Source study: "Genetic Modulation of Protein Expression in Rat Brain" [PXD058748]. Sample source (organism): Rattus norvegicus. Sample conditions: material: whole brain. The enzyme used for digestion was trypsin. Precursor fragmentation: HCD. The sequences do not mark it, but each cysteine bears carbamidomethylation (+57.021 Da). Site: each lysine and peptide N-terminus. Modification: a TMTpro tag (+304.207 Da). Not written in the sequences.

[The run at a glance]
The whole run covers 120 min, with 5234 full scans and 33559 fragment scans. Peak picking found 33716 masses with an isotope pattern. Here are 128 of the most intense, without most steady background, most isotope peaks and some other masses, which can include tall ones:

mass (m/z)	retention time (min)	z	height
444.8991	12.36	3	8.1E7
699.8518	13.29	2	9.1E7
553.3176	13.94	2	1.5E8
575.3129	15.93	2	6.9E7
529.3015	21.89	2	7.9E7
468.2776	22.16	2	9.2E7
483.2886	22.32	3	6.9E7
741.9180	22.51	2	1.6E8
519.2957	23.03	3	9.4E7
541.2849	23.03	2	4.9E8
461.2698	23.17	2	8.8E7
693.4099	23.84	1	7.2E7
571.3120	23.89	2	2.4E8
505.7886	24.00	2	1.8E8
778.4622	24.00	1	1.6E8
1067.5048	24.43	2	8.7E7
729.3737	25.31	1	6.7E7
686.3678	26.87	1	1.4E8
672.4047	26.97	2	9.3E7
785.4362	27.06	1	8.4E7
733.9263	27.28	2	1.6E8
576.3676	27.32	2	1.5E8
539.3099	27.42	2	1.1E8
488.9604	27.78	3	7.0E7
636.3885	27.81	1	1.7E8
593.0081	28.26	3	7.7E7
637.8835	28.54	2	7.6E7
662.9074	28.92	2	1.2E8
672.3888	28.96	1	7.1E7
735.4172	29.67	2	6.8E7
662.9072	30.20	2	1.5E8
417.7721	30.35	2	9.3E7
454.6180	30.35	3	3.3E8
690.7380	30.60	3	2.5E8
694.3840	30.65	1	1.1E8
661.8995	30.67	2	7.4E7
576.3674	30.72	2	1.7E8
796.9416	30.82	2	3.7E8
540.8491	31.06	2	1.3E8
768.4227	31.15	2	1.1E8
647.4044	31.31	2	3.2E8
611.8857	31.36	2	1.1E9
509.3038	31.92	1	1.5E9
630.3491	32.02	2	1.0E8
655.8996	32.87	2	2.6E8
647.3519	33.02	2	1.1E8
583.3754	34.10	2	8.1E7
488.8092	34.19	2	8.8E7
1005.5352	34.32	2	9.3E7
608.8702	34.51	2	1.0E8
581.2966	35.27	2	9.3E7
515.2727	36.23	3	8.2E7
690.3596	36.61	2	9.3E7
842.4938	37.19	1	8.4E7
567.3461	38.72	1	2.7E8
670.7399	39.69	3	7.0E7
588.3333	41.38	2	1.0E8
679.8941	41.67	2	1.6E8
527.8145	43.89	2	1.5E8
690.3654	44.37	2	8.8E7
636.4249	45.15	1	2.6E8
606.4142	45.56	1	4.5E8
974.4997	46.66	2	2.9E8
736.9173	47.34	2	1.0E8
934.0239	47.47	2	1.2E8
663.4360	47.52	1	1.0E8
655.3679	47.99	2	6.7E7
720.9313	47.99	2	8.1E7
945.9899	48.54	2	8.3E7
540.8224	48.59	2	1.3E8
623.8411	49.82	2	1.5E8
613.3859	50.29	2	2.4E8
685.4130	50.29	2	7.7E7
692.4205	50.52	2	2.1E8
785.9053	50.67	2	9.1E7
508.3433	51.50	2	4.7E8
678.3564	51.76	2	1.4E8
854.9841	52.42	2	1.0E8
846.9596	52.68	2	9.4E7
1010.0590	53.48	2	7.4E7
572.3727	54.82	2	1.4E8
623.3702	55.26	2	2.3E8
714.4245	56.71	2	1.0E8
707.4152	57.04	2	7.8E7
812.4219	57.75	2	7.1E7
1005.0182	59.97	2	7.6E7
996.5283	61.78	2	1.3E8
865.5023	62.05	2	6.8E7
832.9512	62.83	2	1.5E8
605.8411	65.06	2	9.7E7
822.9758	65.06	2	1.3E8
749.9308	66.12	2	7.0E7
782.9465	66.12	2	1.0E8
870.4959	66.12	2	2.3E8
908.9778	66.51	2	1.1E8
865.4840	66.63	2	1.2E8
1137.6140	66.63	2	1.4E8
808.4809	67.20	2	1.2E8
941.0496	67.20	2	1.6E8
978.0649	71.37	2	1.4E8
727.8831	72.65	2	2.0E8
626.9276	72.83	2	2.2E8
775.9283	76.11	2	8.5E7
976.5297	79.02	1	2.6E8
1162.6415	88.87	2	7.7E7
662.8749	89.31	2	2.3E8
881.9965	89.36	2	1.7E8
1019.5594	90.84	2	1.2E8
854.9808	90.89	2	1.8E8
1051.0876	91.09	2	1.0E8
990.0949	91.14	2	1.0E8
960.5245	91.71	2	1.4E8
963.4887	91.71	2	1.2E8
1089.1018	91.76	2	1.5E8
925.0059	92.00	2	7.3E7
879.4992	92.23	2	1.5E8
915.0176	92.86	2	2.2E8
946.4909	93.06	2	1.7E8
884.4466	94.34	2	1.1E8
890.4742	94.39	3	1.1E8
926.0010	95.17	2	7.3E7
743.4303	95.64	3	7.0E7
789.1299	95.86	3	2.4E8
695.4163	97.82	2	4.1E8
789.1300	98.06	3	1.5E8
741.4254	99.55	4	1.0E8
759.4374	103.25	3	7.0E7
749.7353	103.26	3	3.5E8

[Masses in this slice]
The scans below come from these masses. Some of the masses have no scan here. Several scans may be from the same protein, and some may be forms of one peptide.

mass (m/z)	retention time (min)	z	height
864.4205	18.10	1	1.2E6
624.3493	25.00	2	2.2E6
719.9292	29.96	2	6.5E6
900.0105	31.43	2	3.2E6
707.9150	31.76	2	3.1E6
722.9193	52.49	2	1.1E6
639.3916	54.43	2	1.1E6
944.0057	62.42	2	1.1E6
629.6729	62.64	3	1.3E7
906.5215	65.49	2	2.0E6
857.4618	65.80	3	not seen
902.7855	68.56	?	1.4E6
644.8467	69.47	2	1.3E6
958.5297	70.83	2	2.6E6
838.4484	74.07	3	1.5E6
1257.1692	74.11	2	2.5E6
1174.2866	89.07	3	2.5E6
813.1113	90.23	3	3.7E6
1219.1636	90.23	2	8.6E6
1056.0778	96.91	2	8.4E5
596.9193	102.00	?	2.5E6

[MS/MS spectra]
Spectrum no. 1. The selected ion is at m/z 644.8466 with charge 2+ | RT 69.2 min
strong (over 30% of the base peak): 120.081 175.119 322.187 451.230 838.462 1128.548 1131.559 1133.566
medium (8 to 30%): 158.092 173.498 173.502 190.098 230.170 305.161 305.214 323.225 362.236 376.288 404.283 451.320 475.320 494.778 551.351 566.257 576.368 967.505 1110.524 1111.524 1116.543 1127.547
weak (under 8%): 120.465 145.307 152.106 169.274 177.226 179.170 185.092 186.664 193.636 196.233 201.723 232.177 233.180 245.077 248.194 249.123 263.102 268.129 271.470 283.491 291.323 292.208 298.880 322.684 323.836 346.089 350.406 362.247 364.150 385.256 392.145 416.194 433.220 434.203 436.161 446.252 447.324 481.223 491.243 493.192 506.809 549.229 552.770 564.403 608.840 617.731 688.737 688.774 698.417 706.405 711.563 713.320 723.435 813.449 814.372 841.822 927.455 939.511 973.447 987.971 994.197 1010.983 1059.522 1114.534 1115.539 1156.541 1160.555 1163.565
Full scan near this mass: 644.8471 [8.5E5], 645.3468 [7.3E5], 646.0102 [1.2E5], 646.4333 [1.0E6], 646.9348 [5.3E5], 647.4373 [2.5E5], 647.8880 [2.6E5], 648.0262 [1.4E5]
Peak labels:
y1 +R	175.12
y2 +F	322.19
y3 +E	451.23
y4 +D	566.26
y5 +F	713.32
y6 +T	814.37
y7 +I	927.46
b1 +G	362.24
b2 +I	475.32
b3 +T	576.37
b4 +F	723.44
b5 +D	838.46
b6 +E	967.51
y1-17	158.09
y2-17	305.16
y3-18	433.22
y3-17	434.20
y4-17	549.23
a2	447.32
a6	939.51
int DE	245.08
int TF	249.12
int FD	263.10
int TFD	364.15
int FDE	392.15
int TFDE	493.19
imm. F	120.08
whole tag	305.21
Sequence: GITFDEFR, very strong

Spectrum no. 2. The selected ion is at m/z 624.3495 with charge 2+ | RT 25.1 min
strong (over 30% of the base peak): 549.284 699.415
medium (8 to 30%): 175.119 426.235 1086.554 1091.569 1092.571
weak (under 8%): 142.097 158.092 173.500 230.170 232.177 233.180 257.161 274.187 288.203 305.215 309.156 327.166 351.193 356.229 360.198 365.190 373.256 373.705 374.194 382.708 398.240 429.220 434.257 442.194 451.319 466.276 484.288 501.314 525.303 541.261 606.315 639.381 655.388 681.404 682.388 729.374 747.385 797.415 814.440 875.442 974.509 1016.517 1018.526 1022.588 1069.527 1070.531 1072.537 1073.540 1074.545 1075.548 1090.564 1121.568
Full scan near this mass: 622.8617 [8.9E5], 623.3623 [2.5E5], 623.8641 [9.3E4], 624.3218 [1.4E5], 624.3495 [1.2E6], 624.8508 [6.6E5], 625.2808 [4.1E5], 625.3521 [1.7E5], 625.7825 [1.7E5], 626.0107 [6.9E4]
Peak labels:
y1 +R	175.12
y2 +V	274.19
y3 +V	373.26
y4 +Q	501.31
y6 +PT	699.42
y7 +D	814.44
b1 +E	434.26
b2 +D	549.28
b4 +PT	747.39
b5 +Q	875.44
b6 +V	974.51
y1-17	158.09
y2-17	257.16
y3-17	356.23
y4-17	484.29
y6-18	681.40
y6-17	682.39
y7-17	797.42
b4-18	729.37
int PTQ-18	309.16
int PTQ	327.17
int PTQV	426.24
int DPTQ	442.19
int PTQVV	525.30
whole tag	305.22
Sequence: EDPTQVVR, very strong

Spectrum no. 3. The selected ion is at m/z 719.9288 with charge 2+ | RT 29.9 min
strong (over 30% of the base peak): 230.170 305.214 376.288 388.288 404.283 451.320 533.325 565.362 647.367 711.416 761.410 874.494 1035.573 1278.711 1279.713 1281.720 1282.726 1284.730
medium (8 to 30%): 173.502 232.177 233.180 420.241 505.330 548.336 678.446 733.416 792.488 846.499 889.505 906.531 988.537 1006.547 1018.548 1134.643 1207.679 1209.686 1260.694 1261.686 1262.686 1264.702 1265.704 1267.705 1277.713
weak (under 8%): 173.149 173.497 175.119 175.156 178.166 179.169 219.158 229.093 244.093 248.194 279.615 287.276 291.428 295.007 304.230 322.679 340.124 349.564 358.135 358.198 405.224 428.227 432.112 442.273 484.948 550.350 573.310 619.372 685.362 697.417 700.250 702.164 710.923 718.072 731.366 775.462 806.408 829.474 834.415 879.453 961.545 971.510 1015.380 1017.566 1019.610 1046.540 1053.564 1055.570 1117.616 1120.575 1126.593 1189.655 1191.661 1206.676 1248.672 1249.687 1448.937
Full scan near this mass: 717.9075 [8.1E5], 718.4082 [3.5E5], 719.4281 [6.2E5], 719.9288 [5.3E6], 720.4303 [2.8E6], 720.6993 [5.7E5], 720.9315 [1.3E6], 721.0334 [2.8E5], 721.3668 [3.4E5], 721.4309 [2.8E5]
Peak labels:
y1 +K	451.32
y2 +N	565.36
y3 +I	678.45
y4 +N	792.49
y5 +N	906.53
y6 +E	1035.57
b1 +V	404.28
b2 +E	533.33
b3 +N	647.37
b4 +N	761.41
b5 +I	874.49
b6 +N	988.54
y2-17	548.34
y4-17	775.46
y5-17	889.51
y6-18	1017.57
y6-17	1018.55
b6-17	971.51
a1	376.29
a2	505.33
a3	619.37
a4	733.42
a5	846.50
parent-18(2+)	710.92
parent-17(2+)	711.42
int NN	229.09
int EN	244.09
int ENN-18	340.12
int ENN	358.14
whole tag	305.21
Sequence: VENNINK, very strong

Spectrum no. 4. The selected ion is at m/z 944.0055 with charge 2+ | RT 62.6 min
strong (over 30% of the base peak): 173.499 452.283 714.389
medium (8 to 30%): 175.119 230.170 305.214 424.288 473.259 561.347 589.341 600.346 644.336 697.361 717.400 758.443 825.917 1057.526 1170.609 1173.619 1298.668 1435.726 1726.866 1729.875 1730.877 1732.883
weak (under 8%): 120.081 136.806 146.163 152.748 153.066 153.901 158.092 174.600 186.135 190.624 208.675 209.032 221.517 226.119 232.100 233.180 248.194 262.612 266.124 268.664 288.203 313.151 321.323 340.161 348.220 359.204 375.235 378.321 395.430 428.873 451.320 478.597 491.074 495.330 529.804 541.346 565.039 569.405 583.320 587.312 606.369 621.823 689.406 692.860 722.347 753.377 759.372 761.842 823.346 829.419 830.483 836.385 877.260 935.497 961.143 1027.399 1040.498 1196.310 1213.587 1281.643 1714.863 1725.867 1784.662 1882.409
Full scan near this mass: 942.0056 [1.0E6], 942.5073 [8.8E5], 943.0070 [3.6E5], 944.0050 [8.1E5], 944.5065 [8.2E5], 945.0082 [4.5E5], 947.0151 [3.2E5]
Peak labels:
y1 +R	175.12
y2 +I	288.20
y3 +S	375.24
y5 +PQ	600.35
y6 +N	714.39
y7 +D	829.42
y9 +DI	1057.53
y10 +L	1170.61
y11 +Q	1298.67
y12 +H	1435.73
b1 +F	452.28
b2 +H	589.34
b3 +Q	717.40
b4 +L	830.48
b6(2+) +DI	529.80
b7 +D	1173.62
b7(2+)	587.31
b8(2+) +N	644.34
b9(2+) +P	692.86
y1-17	158.09
y5-17	583.32
y6-17	697.36
y9-17	1040.50
y11-17	1281.64
a1	424.29
a2	561.35
a3	689.41
parent-17(2+)	935.50
int PQ	226.12
int HQ	266.12
int PQS	313.15
int NPQ	340.16
imm. F	120.08
whole tag	305.21
Sequence: FHQLDIDNPQSIR, very strong

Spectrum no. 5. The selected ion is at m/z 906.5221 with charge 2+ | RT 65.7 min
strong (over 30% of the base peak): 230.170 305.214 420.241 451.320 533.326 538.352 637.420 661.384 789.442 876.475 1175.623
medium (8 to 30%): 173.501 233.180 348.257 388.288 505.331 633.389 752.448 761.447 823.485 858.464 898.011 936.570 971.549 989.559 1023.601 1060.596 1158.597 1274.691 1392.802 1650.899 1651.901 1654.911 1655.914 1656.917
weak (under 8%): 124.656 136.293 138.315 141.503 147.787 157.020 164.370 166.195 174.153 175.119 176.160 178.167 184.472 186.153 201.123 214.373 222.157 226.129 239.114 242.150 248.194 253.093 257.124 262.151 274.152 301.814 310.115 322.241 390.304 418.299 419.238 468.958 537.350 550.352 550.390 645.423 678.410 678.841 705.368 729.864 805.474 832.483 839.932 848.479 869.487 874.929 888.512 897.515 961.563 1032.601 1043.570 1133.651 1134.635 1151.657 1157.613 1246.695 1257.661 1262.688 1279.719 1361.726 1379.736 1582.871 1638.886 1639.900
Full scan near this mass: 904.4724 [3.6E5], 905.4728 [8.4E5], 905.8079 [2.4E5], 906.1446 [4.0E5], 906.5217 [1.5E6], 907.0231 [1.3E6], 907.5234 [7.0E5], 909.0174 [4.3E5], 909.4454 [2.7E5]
Peak labels:
y1 +K	451.32
y2 +S	538.35
y3 +V	637.42
y4 +D	752.45
y5 +A	823.49
y6 +L	936.57
y7 +S	1023.60
y8 +Q	1151.66
y9 +Q	1279.72
y10 +I	1392.80
b1 +D	420.24
b2 +I	533.33
b3 +Q	661.38
b4 +Q	789.44
b5 +S	876.48
b6 +L	989.56
b7 +A	1060.60
b8 +D	1175.62
b9 +V	1274.69
b10 +S	1361.73
y5-18	805.47
y8-18	1133.65
y8-17	1134.64
y9-17	1262.69
b5-18	858.46
b6-18	971.55
b7-17	1043.57
b8-18	1157.61
b8-17	1158.60
b9-17	1257.66
a2	505.33
a3	633.39
a4	761.45
a5	848.48
a6	961.56
a7	1032.60
a9	1246.70
parent-18(2+)	897.52
parent-17(2+)	898.01
int SL	201.12
int IQ	242.15
int QQ	257.12
whole tag	305.21
Sequence: DIQQSLADVSK, very strong

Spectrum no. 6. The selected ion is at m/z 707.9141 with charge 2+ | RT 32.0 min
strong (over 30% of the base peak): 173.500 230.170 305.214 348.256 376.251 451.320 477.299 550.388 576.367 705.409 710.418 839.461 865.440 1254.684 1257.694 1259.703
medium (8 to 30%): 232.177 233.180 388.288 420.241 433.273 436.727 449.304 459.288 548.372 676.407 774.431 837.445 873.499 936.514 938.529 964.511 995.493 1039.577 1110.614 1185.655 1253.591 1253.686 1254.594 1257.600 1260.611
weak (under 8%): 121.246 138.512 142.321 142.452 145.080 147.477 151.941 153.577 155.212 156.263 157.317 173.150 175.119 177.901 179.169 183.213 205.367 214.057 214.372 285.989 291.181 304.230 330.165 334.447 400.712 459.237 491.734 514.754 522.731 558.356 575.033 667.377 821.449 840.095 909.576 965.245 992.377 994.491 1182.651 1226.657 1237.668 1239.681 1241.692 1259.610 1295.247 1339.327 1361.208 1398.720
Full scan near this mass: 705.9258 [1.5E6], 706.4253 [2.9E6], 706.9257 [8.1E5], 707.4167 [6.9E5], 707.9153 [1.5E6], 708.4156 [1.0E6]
Peak labels:
y1 +K	451.32
y2 +V	550.39
y3 +C	710.42
y4 +E	839.46
y5 +V	938.53
y6 +T	1039.58
b1 +A	376.25
b2 +T	477.30
b3 +V	576.37
b4 +E	705.41
b5 +C	865.44
b6 +V	964.51
y4-18	821.45
b2-18	459.29
b3-18	558.36
a1	348.26
a2	449.30
a3	548.37
a5	837.45
a6	936.51
int TVE	330.17
whole tag	305.21
Sequence: ATVECVK, very strong

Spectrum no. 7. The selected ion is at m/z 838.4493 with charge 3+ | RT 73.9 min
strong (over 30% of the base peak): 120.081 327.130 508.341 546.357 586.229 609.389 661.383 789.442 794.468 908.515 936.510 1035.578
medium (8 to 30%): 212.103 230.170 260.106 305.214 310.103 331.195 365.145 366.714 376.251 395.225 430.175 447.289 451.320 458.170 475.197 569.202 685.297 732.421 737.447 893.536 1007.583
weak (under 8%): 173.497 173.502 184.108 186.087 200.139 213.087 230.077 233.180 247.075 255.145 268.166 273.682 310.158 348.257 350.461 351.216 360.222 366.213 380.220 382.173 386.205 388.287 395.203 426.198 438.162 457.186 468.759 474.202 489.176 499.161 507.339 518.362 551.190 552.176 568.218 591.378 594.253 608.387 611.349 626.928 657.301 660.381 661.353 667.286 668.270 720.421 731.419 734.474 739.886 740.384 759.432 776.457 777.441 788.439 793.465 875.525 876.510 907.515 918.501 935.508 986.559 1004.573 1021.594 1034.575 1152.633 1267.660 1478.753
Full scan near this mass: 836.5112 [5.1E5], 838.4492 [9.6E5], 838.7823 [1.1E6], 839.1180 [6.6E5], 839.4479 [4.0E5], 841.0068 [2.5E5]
Peak labels:
y1 +K	451.32
y2 +G	508.34
y3 +T	609.39
y4 +Q	737.45
y5 +G	794.47
y6 +V	893.54
y7 +Q	1021.59
y8 +M	1152.63
y9 +D	1267.66
y11 +PN	1478.75
y11(2+)	739.89
b1 +A	376.25
b2 +A	447.29
b3 +V	546.36
b4 +D	661.38
b5 +A	732.42
b6 +G	789.44
b7 +F	936.51
b8 +V	1035.58
y3-18	591.38
y4-17	720.42
y4-18(2+)	360.22
y5-18	776.46
y5-17	777.44
y6-18	875.53
y6-17	876.51
y7-17	1004.57
b7-18	918.50
a1	348.26
a3	518.36
a7	908.52
a8	1007.58
int PN-28	184.11
int GQ	186.09
int PN	212.10
int ND	230.08
int DM	247.08
int MQ	260.11
int PND	327.13
int VGQT	386.21
int VPND	426.20
int PNDM	458.17
int DMQV	474.20
int NDMQ	489.18
int PNDMQ	586.23
int PNDMQV	685.30
imm. F	120.08
whole tag	305.21
y11(2+)+i	740.38
Sequence: AAVDAGFVPNDMQVGQTGK, very strong

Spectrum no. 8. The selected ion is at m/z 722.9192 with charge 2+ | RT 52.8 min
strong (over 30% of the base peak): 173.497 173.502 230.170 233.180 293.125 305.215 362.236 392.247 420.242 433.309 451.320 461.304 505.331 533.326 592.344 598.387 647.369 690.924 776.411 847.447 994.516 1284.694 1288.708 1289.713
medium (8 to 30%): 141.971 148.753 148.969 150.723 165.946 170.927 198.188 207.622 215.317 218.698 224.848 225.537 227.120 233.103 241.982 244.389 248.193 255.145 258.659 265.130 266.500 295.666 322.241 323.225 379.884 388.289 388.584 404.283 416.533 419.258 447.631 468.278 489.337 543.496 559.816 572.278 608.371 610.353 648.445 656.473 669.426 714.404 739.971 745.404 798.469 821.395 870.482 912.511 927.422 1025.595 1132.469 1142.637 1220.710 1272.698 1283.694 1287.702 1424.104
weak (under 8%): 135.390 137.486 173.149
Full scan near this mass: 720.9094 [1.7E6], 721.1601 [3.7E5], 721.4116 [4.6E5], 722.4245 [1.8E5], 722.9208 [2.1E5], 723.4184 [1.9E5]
Peak labels:
y1 +K	451.32
y2 +F	598.39
y3 +A	669.43
y4 +E	798.47
y5 +N	912.51
y6 +I	1025.60
b1 +D	420.24
b2 +I	533.33
b3 +N	647.37
b4 +E	776.41
b5 +A	847.45
b6 +F	994.52
y1-18	433.31
a1	392.25
a2	505.33
parent-17(2+)	714.40
whole tag	305.22
Sequence: DINEAFK, very strong

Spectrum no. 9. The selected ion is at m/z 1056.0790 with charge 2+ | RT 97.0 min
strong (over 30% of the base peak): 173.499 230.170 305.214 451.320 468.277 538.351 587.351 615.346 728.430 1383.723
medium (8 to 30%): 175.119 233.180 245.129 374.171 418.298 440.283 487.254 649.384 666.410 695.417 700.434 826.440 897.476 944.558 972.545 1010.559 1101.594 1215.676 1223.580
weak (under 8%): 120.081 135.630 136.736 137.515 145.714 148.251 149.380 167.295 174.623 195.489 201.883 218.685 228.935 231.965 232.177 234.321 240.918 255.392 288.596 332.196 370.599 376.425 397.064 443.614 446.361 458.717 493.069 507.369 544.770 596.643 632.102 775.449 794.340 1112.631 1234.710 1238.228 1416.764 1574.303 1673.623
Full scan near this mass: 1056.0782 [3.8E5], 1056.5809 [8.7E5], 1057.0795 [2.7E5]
Peak labels:
y1 +K	451.32
y2 +S	538.35
y3 +Q	666.41
y4 +C	826.44
y5 +A	897.48
y6 +L	1010.56
y9 +PFE	1383.72
b1 +Y	468.28
b2 +F	615.35
b3 +L	728.43
b5 +PF	972.55
b6 +E	1101.59
y3-17	649.38
a1	440.28
a2	587.35
a3	700.43
a5	944.56
int PF	245.13
int PFE	374.17
int LPFE	487.25
imm. F	120.08
whole tag	305.21
Sequence: YFLPFELACQSK, very strong

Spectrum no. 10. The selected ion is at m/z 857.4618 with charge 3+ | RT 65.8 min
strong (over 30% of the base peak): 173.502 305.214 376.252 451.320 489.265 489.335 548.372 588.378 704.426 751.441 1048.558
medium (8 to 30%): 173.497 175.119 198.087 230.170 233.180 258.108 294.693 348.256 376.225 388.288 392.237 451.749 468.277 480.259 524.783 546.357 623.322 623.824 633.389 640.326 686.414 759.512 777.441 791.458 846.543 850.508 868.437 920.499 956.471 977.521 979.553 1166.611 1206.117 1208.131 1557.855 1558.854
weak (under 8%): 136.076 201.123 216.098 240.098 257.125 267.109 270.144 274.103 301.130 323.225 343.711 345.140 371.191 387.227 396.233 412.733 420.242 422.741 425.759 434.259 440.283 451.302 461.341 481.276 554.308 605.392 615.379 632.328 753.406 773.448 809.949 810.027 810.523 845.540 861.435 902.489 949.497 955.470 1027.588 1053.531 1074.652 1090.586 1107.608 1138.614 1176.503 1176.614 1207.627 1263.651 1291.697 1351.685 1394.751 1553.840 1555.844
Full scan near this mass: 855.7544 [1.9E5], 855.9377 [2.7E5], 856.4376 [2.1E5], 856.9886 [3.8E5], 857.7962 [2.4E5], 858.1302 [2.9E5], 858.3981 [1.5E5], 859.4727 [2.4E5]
Peak labels:
y1 +K	451.32
y2 +H	588.38
y2(2+)	294.69
y3 +Y	751.44
y3(2+)	376.23
y4 +V	850.51
y4(2+)	425.76
y5 +E	979.55
y6 +Q	1107.61
y6(2+)	554.31
y9 +SSL	1394.75
b1 +A	376.25
b2 +I	489.34
b3 +G	546.36
b4 +S	633.39
b5 +A	704.43
b6 +S	791.46
b7 +E	920.50
b8 +G	977.52
b9 +A	1048.56
b10 +Q	1176.61
b11 +S	1263.65
y5-18(2+)	481.28
y6-17	1090.59
y10-17(2+)	753.41
b4-18	615.38
b5-18	686.41
b6-18	773.45
b7-18	902.49
a1	348.26
a2	461.34
a4	605.39
int QS-18	198.09
int SL	201.12
int QS	216.10
int QE-18	240.10
int GAQ	257.13
int QE	258.11
int SEG	274.10
int YH	301.13
int ASEG	345.14
int LQE	371.19
imm. Y	136.08
whole tag	305.21
Sequence: AIGSASEGAQSSLQEVYHK, very strong

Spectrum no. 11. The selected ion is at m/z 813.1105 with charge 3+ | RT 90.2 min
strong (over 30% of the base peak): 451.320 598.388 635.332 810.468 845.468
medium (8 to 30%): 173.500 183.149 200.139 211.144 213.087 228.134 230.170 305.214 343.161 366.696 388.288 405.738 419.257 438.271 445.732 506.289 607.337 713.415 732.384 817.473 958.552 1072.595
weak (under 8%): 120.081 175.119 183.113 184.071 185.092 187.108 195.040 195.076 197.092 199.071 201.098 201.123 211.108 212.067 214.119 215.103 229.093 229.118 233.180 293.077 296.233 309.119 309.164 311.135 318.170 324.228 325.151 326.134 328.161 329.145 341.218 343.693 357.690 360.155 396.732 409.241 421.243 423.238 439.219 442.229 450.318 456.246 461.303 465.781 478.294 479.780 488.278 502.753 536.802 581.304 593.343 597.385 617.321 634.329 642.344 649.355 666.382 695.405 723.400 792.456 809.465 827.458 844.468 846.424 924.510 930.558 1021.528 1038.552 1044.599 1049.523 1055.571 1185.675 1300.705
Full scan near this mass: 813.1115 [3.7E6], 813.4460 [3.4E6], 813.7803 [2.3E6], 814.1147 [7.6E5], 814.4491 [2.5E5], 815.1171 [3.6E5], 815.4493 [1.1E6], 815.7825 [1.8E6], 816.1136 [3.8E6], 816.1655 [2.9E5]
Peak labels:
y1 +K	451.32
y2 +F	598.39
y3 +D	713.42
y4 +P	810.47
y4(2+)	405.74
y5 +N	924.51
y6 +N	1038.55
b1 +N	419.26
b2 +S	506.29
b3 +E	635.33
b4 +P	732.38
b5 +L	845.47
b6 +I	958.55
b7 +N	1072.60
b8 +L	1185.68
b9 +D	1300.71
y3-18	695.41
y4-18	792.46
y4-18(2+)	396.73
y6-17	1021.53
y12-18(2+)	844.47
b2-18	488.28
b3-18	617.32
b5-18	827.46
b7-17	1055.57
a2	478.29
a3	607.34
a5	817.47
a6	930.56
a7	1044.60
int PL-28	183.15
int PD-28	185.09
int DV-28	187.11
int IN-28	200.14
int NN-28	201.10
int LD-28	201.12
int PL	211.14
int PD	213.09
int VN	214.12
int DV	215.10
int IN	228.13
int NN	229.09
int LD	229.12
int PLI	324.23
int VNN	328.16
int DVN	329.15
int LIN	341.22
int NLD	343.16
int PDF	360.16
int PLIN	438.27
int NLDV	442.23
int INLD	456.25
int PLINLD	666.38
imm. F	120.08
whole tag	305.21
Sequence: NSEPLINLDVNNPDFK, very strong

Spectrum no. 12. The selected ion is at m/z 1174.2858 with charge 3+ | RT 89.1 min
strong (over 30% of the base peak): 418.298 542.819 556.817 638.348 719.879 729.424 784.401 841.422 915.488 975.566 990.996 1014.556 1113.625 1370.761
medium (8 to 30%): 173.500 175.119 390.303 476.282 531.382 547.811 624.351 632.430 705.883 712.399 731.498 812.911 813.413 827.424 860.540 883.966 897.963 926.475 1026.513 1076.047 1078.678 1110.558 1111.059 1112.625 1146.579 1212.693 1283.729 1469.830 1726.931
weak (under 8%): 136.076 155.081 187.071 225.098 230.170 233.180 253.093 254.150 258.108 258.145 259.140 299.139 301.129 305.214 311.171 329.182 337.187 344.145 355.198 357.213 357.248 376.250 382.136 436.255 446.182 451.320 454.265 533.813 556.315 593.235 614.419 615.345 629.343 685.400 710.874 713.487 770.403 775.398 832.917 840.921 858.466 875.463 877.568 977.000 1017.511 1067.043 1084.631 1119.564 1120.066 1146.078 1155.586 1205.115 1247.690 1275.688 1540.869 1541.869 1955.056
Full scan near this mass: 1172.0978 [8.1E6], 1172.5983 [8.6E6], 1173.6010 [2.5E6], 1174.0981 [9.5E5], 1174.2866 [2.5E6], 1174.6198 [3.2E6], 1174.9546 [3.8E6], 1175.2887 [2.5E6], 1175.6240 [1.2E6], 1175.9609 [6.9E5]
Peak labels:
y1 +R	175.12
y4 +TVT	476.28
y7 +PGV	729.42
y8 +E	858.47
y9 +G	915.49
y10 +V	1014.56
y11 +V	1113.63
y12 +V	1212.69
y13 +A	1283.73
y14 +S	1370.76
y15 +V	1469.83
y16 +A	1540.87
y18 +GE	1726.93
y24(2+)	1205.12
b1 +I	418.30
b2 +L	531.38
b3 +T	632.43
b4 +V	731.50
b5 +E	860.54
b6 +D	975.57
b7 +H	1112.63
b7(2+)	556.82
b8 +Y	1275.69
b8(2+)	638.35
b9(2+) +Y	719.88
b10(2+) +E	784.40
b11(2+) +G	812.91
b12(2+) +G	841.42
b13(2+) +I	897.96
b14(2+) +G	926.48
b15(2+) +E	991.00
b16(2+) +A	1026.51
b17(2+) +V	1076.05
b18(2+) +S	1119.56
y2-17	259.14
y6-17	615.35
y7-17	712.40
b3-18	614.42
b4-18	713.49
b7-18(2+)	547.81
b8-18(2+)	629.34
b9-18(2+)	710.87
b10-18(2+)	775.40
b16-18(2+)	1017.51
b17-18(2+)	1067.04
b18-18(2+)	1110.56
b19-18(2+)	1146.08
a1	390.30
a7	1084.63
a8	1247.69
int PG	155.08
int EG	187.07
int DH-28	225.10
int DH	253.09
int PGV	254.15
int GEA	258.11
int AVS	258.15
int HY	301.13
int AVSA	329.18
int VED	344.15
int PGVT	355.20
int VSAV	357.21
int EDH	382.14
int PGVTV	454.27
int HYYE	593.24
imm. Y	136.08
whole tag	305.21
b11(2+)+i	813.41
b18-18(2+)+i	1111.06
b18(2+)+i	1120.07
b19-18(2+)+i	1146.58
y16+i	1541.87
Sequence: ILTVEDHYYEGGIGEAVSAVVVGEPGVTVTR, very strong

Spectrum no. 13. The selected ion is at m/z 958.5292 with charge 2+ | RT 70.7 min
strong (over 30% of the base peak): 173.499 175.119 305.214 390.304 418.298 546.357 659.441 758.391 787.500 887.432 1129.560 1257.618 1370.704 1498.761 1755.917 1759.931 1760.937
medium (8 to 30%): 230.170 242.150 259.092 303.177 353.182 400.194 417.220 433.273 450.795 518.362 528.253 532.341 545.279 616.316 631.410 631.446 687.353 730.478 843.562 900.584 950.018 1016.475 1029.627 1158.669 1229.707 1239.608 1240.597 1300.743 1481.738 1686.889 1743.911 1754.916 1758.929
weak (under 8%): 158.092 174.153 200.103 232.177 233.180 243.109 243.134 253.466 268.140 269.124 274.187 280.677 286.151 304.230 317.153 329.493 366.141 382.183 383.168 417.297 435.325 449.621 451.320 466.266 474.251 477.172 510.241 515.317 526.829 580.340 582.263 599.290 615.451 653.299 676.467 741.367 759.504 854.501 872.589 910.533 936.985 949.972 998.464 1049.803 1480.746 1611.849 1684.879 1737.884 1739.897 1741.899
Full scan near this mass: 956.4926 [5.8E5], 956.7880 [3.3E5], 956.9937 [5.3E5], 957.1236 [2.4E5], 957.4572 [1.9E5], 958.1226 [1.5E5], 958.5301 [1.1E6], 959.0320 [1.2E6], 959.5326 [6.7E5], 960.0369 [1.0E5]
Peak labels:
y1 +R	175.12
y2 +Q	303.18
y3 +N	417.22
y4 +Q	545.28
y5 +A	616.32
y6 +A	687.35
y7 +A	758.39
y8 +E	887.43
y9 +E	1016.48
y10 +L	1129.56
y11 +Q	1257.62
y12 +L	1370.70
y13 +Q	1498.76
b1 +L	418.30
b2 +Q	546.36
b3 +L	659.44
b4 +Q	787.50
b5 +L	900.58
b6 +E	1029.63
b7 +E	1158.67
b8 +A	1229.71
b9 +A	1300.74
y1-17	158.09
y2-17	286.15
y3-17	400.19
y4-17	528.25
y5-17	599.29
y7-17	741.37
y9-18	998.46
y11-18	1239.61
y11-17	1240.60
y13-18	1480.75
y13-17	1481.74
a1	390.30
a2	518.36
a3	631.45
a4	759.50
a5	872.59
parent-17(2+)	950.02
int AQ	200.10
int QL	242.15
int QN	243.11
int LE	243.13
int EE	259.09
whole tag	305.21
Sequence: LQLQLEEAAAQNQR, very strong

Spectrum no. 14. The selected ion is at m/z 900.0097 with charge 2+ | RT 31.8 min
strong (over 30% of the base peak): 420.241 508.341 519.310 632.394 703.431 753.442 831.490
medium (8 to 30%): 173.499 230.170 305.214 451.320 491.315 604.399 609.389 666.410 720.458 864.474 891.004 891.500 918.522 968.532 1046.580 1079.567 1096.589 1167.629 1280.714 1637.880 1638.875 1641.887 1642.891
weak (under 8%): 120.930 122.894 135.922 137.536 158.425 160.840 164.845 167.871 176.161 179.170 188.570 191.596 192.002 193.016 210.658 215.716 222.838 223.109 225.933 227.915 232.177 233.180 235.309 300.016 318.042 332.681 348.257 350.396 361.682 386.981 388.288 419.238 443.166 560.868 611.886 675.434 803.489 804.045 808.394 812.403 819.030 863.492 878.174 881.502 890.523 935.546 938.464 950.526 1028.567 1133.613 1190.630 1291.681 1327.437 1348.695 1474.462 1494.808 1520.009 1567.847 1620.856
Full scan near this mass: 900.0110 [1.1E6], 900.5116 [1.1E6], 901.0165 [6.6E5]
Peak labels:
y1 +K	451.32
y2 +G	508.34
y3 +T	609.39
y4 +G	666.41
y5 +S	753.44
y6 +Q	881.50
y7 +S	968.53
y8 +Q	1096.59
y9 +A	1167.63
y10 +I	1280.71
b1 +D	420.24
b2 +V	519.31
b3 +I	632.39
b4 +A	703.43
b5 +Q	831.49
b6 +S	918.52
b7 +Q	1046.58
b8 +S	1133.61
b9 +G	1190.63
b10 +T	1291.68
b11 +G	1348.70
y6-18	863.49
y6-17	864.47
y7-18	950.53
y8-17	1079.57
b7-18	1028.57
a2	491.32
a3	604.40
a4	675.43
a6	890.52
parent-18(2+)	891.00
parent-17(2+)	891.50
whole tag	305.21
Sequence: DVIAQSQSGTGK, very strong

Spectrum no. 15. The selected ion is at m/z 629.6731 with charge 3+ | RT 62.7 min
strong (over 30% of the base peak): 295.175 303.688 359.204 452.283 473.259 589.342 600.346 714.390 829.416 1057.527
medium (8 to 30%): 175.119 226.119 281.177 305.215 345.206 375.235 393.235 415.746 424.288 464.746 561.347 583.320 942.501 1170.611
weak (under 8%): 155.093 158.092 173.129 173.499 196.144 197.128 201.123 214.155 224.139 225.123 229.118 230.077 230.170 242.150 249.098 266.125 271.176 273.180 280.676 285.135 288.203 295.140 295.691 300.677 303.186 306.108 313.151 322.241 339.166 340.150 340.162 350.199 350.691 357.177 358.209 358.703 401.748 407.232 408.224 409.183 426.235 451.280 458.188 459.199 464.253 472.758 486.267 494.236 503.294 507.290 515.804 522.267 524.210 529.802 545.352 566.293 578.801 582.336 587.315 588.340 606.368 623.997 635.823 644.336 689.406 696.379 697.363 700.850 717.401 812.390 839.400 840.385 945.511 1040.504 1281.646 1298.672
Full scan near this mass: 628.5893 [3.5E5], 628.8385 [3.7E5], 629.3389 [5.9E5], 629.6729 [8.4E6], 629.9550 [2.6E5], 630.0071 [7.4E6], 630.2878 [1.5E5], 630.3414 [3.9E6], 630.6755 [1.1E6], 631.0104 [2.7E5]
Same neutral mass as scan 4, at another charge and at about the same time. The peaks in common include that scan's y2, y3, y5, y6, y7, y9, y10 and y11.
Peak labels:
y1 +R	175.12
y2 +I	288.20
y3 +S	375.24
y4 +Q	503.29
y5 +P	600.35
y5(2+)	300.68
y6 +N	714.39
y7 +D	829.42
y8 +I	942.50
y9 +D	1057.53
y10 +L	1170.61
y11 +Q	1298.67
b1 +F	452.28
b2 +H	589.34
b2(2+)	295.18
b3 +Q	717.40
b3(2+)	359.20
b4(2+) +L	415.75
b5 +D	945.51
b5(2+)	473.26
b6(2+) +I	529.80
b7(2+) +D	587.32
b8(2+) +N	644.34
y1-17	158.09
y2-17	271.18
y3-17	358.21
y4-17	486.27
y5-18	582.34
y5-17	583.32
y6-18	696.38
y6-17	697.36
y7-17	812.39
y9-17	1040.50
y11-17	1281.65
b3-18(2+)	350.20
b3-17(2+)	350.69
b4-17(2+)	407.23
b5-18(2+)	464.25
b5-17(2+)	464.75
b7-17(2+)	578.80
b8-17(2+)	635.82
a1	424.29
a2	561.35
a3	689.41
parent-17(3+)	624.00
int SI-28	173.13
int SI	201.12
int QL-28	214.16
int PQ	226.12
int LD	229.12
int DN	230.08
int QL	242.15
int HQ	266.13
int PQS-18	295.14
int PQS	313.15
int NPQ	340.16
int QLD	357.18
int PQSI	426.24
int DIDN	458.19
int HQLD	494.24
whole tag	305.22
Sequence: FHQLDIDNPQSIR, very strong

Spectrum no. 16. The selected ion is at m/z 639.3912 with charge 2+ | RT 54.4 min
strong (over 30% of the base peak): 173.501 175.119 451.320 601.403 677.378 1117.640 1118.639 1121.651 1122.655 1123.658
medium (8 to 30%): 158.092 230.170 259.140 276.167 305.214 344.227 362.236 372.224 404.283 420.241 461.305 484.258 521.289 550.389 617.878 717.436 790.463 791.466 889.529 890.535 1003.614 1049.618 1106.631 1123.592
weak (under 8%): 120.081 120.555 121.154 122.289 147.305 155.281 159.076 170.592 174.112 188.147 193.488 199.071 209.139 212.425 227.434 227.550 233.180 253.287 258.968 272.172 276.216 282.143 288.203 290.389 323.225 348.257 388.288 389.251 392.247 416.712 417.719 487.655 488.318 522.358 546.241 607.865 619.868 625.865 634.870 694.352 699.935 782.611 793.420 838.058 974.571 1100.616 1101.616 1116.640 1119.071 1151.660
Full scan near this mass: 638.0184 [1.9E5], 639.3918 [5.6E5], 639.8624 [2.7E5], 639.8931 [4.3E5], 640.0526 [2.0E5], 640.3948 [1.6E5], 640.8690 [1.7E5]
Peak labels:
y1 +R	175.12
y2 +T	276.17
y3 +I	389.25
y4 +V	488.32
y5 +I	601.40
b1 +G	362.24
b2 +V	461.31
b4 +TD	677.38
b5 +I	790.46
b6 +V	889.53
y1-17	158.09
y2-17	259.14
y3-17	372.22
whole tag	305.21
Sequence: GVTDIVITR, very strong

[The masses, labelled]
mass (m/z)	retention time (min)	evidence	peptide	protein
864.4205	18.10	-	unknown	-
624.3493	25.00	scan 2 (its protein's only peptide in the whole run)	EDPTQVVR	Col6a1 (rests on one peptide)
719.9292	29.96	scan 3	VENNINK	Grid2
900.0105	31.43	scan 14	DVIAQSQSGTGK	Eif4a3
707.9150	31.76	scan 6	ATVECVK	Csde1
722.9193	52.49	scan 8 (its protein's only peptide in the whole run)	DINEAFK	Tcf12 (or a close relative) (rests on one peptide)
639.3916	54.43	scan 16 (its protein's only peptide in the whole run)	GVTDIVITR	Ogfod3 (rests on one peptide)
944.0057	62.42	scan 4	FHQLDIDNPQSIR	Cbr1 (or a close relative)
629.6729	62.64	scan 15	FHQLDIDNPQSIR	Cbr1 (or a close relative)
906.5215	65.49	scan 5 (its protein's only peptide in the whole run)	DIQQSLADVSK	Exoc3 (rests on one peptide)
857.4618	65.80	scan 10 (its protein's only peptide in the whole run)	AIGSASEGAQSSLQEVYHK	Psma5 (rests on one peptide)
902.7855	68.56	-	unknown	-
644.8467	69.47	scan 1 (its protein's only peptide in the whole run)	GITFDEFR	Micu3 (rests on one peptide)
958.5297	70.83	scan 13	LQLQLEEAAAQNQR	Rundc3a
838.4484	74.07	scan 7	AAVDAGFVPNDMQVGQTGK	Etfa
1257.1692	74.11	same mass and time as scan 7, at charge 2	AAVDAGFVPNDMQVGQTGK	Etfa
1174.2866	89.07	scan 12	ILTVEDHYYEGGIGEAVSAVVVGEPGVTVTR	Tkt
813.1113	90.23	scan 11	NSEPLINLDVNNPDFK	Rtraf
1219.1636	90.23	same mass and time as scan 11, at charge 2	NSEPLINLDVNNPDFK	Rtraf
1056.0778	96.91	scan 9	YFLPFELACQSK	Arfgef1 (or a close relative)
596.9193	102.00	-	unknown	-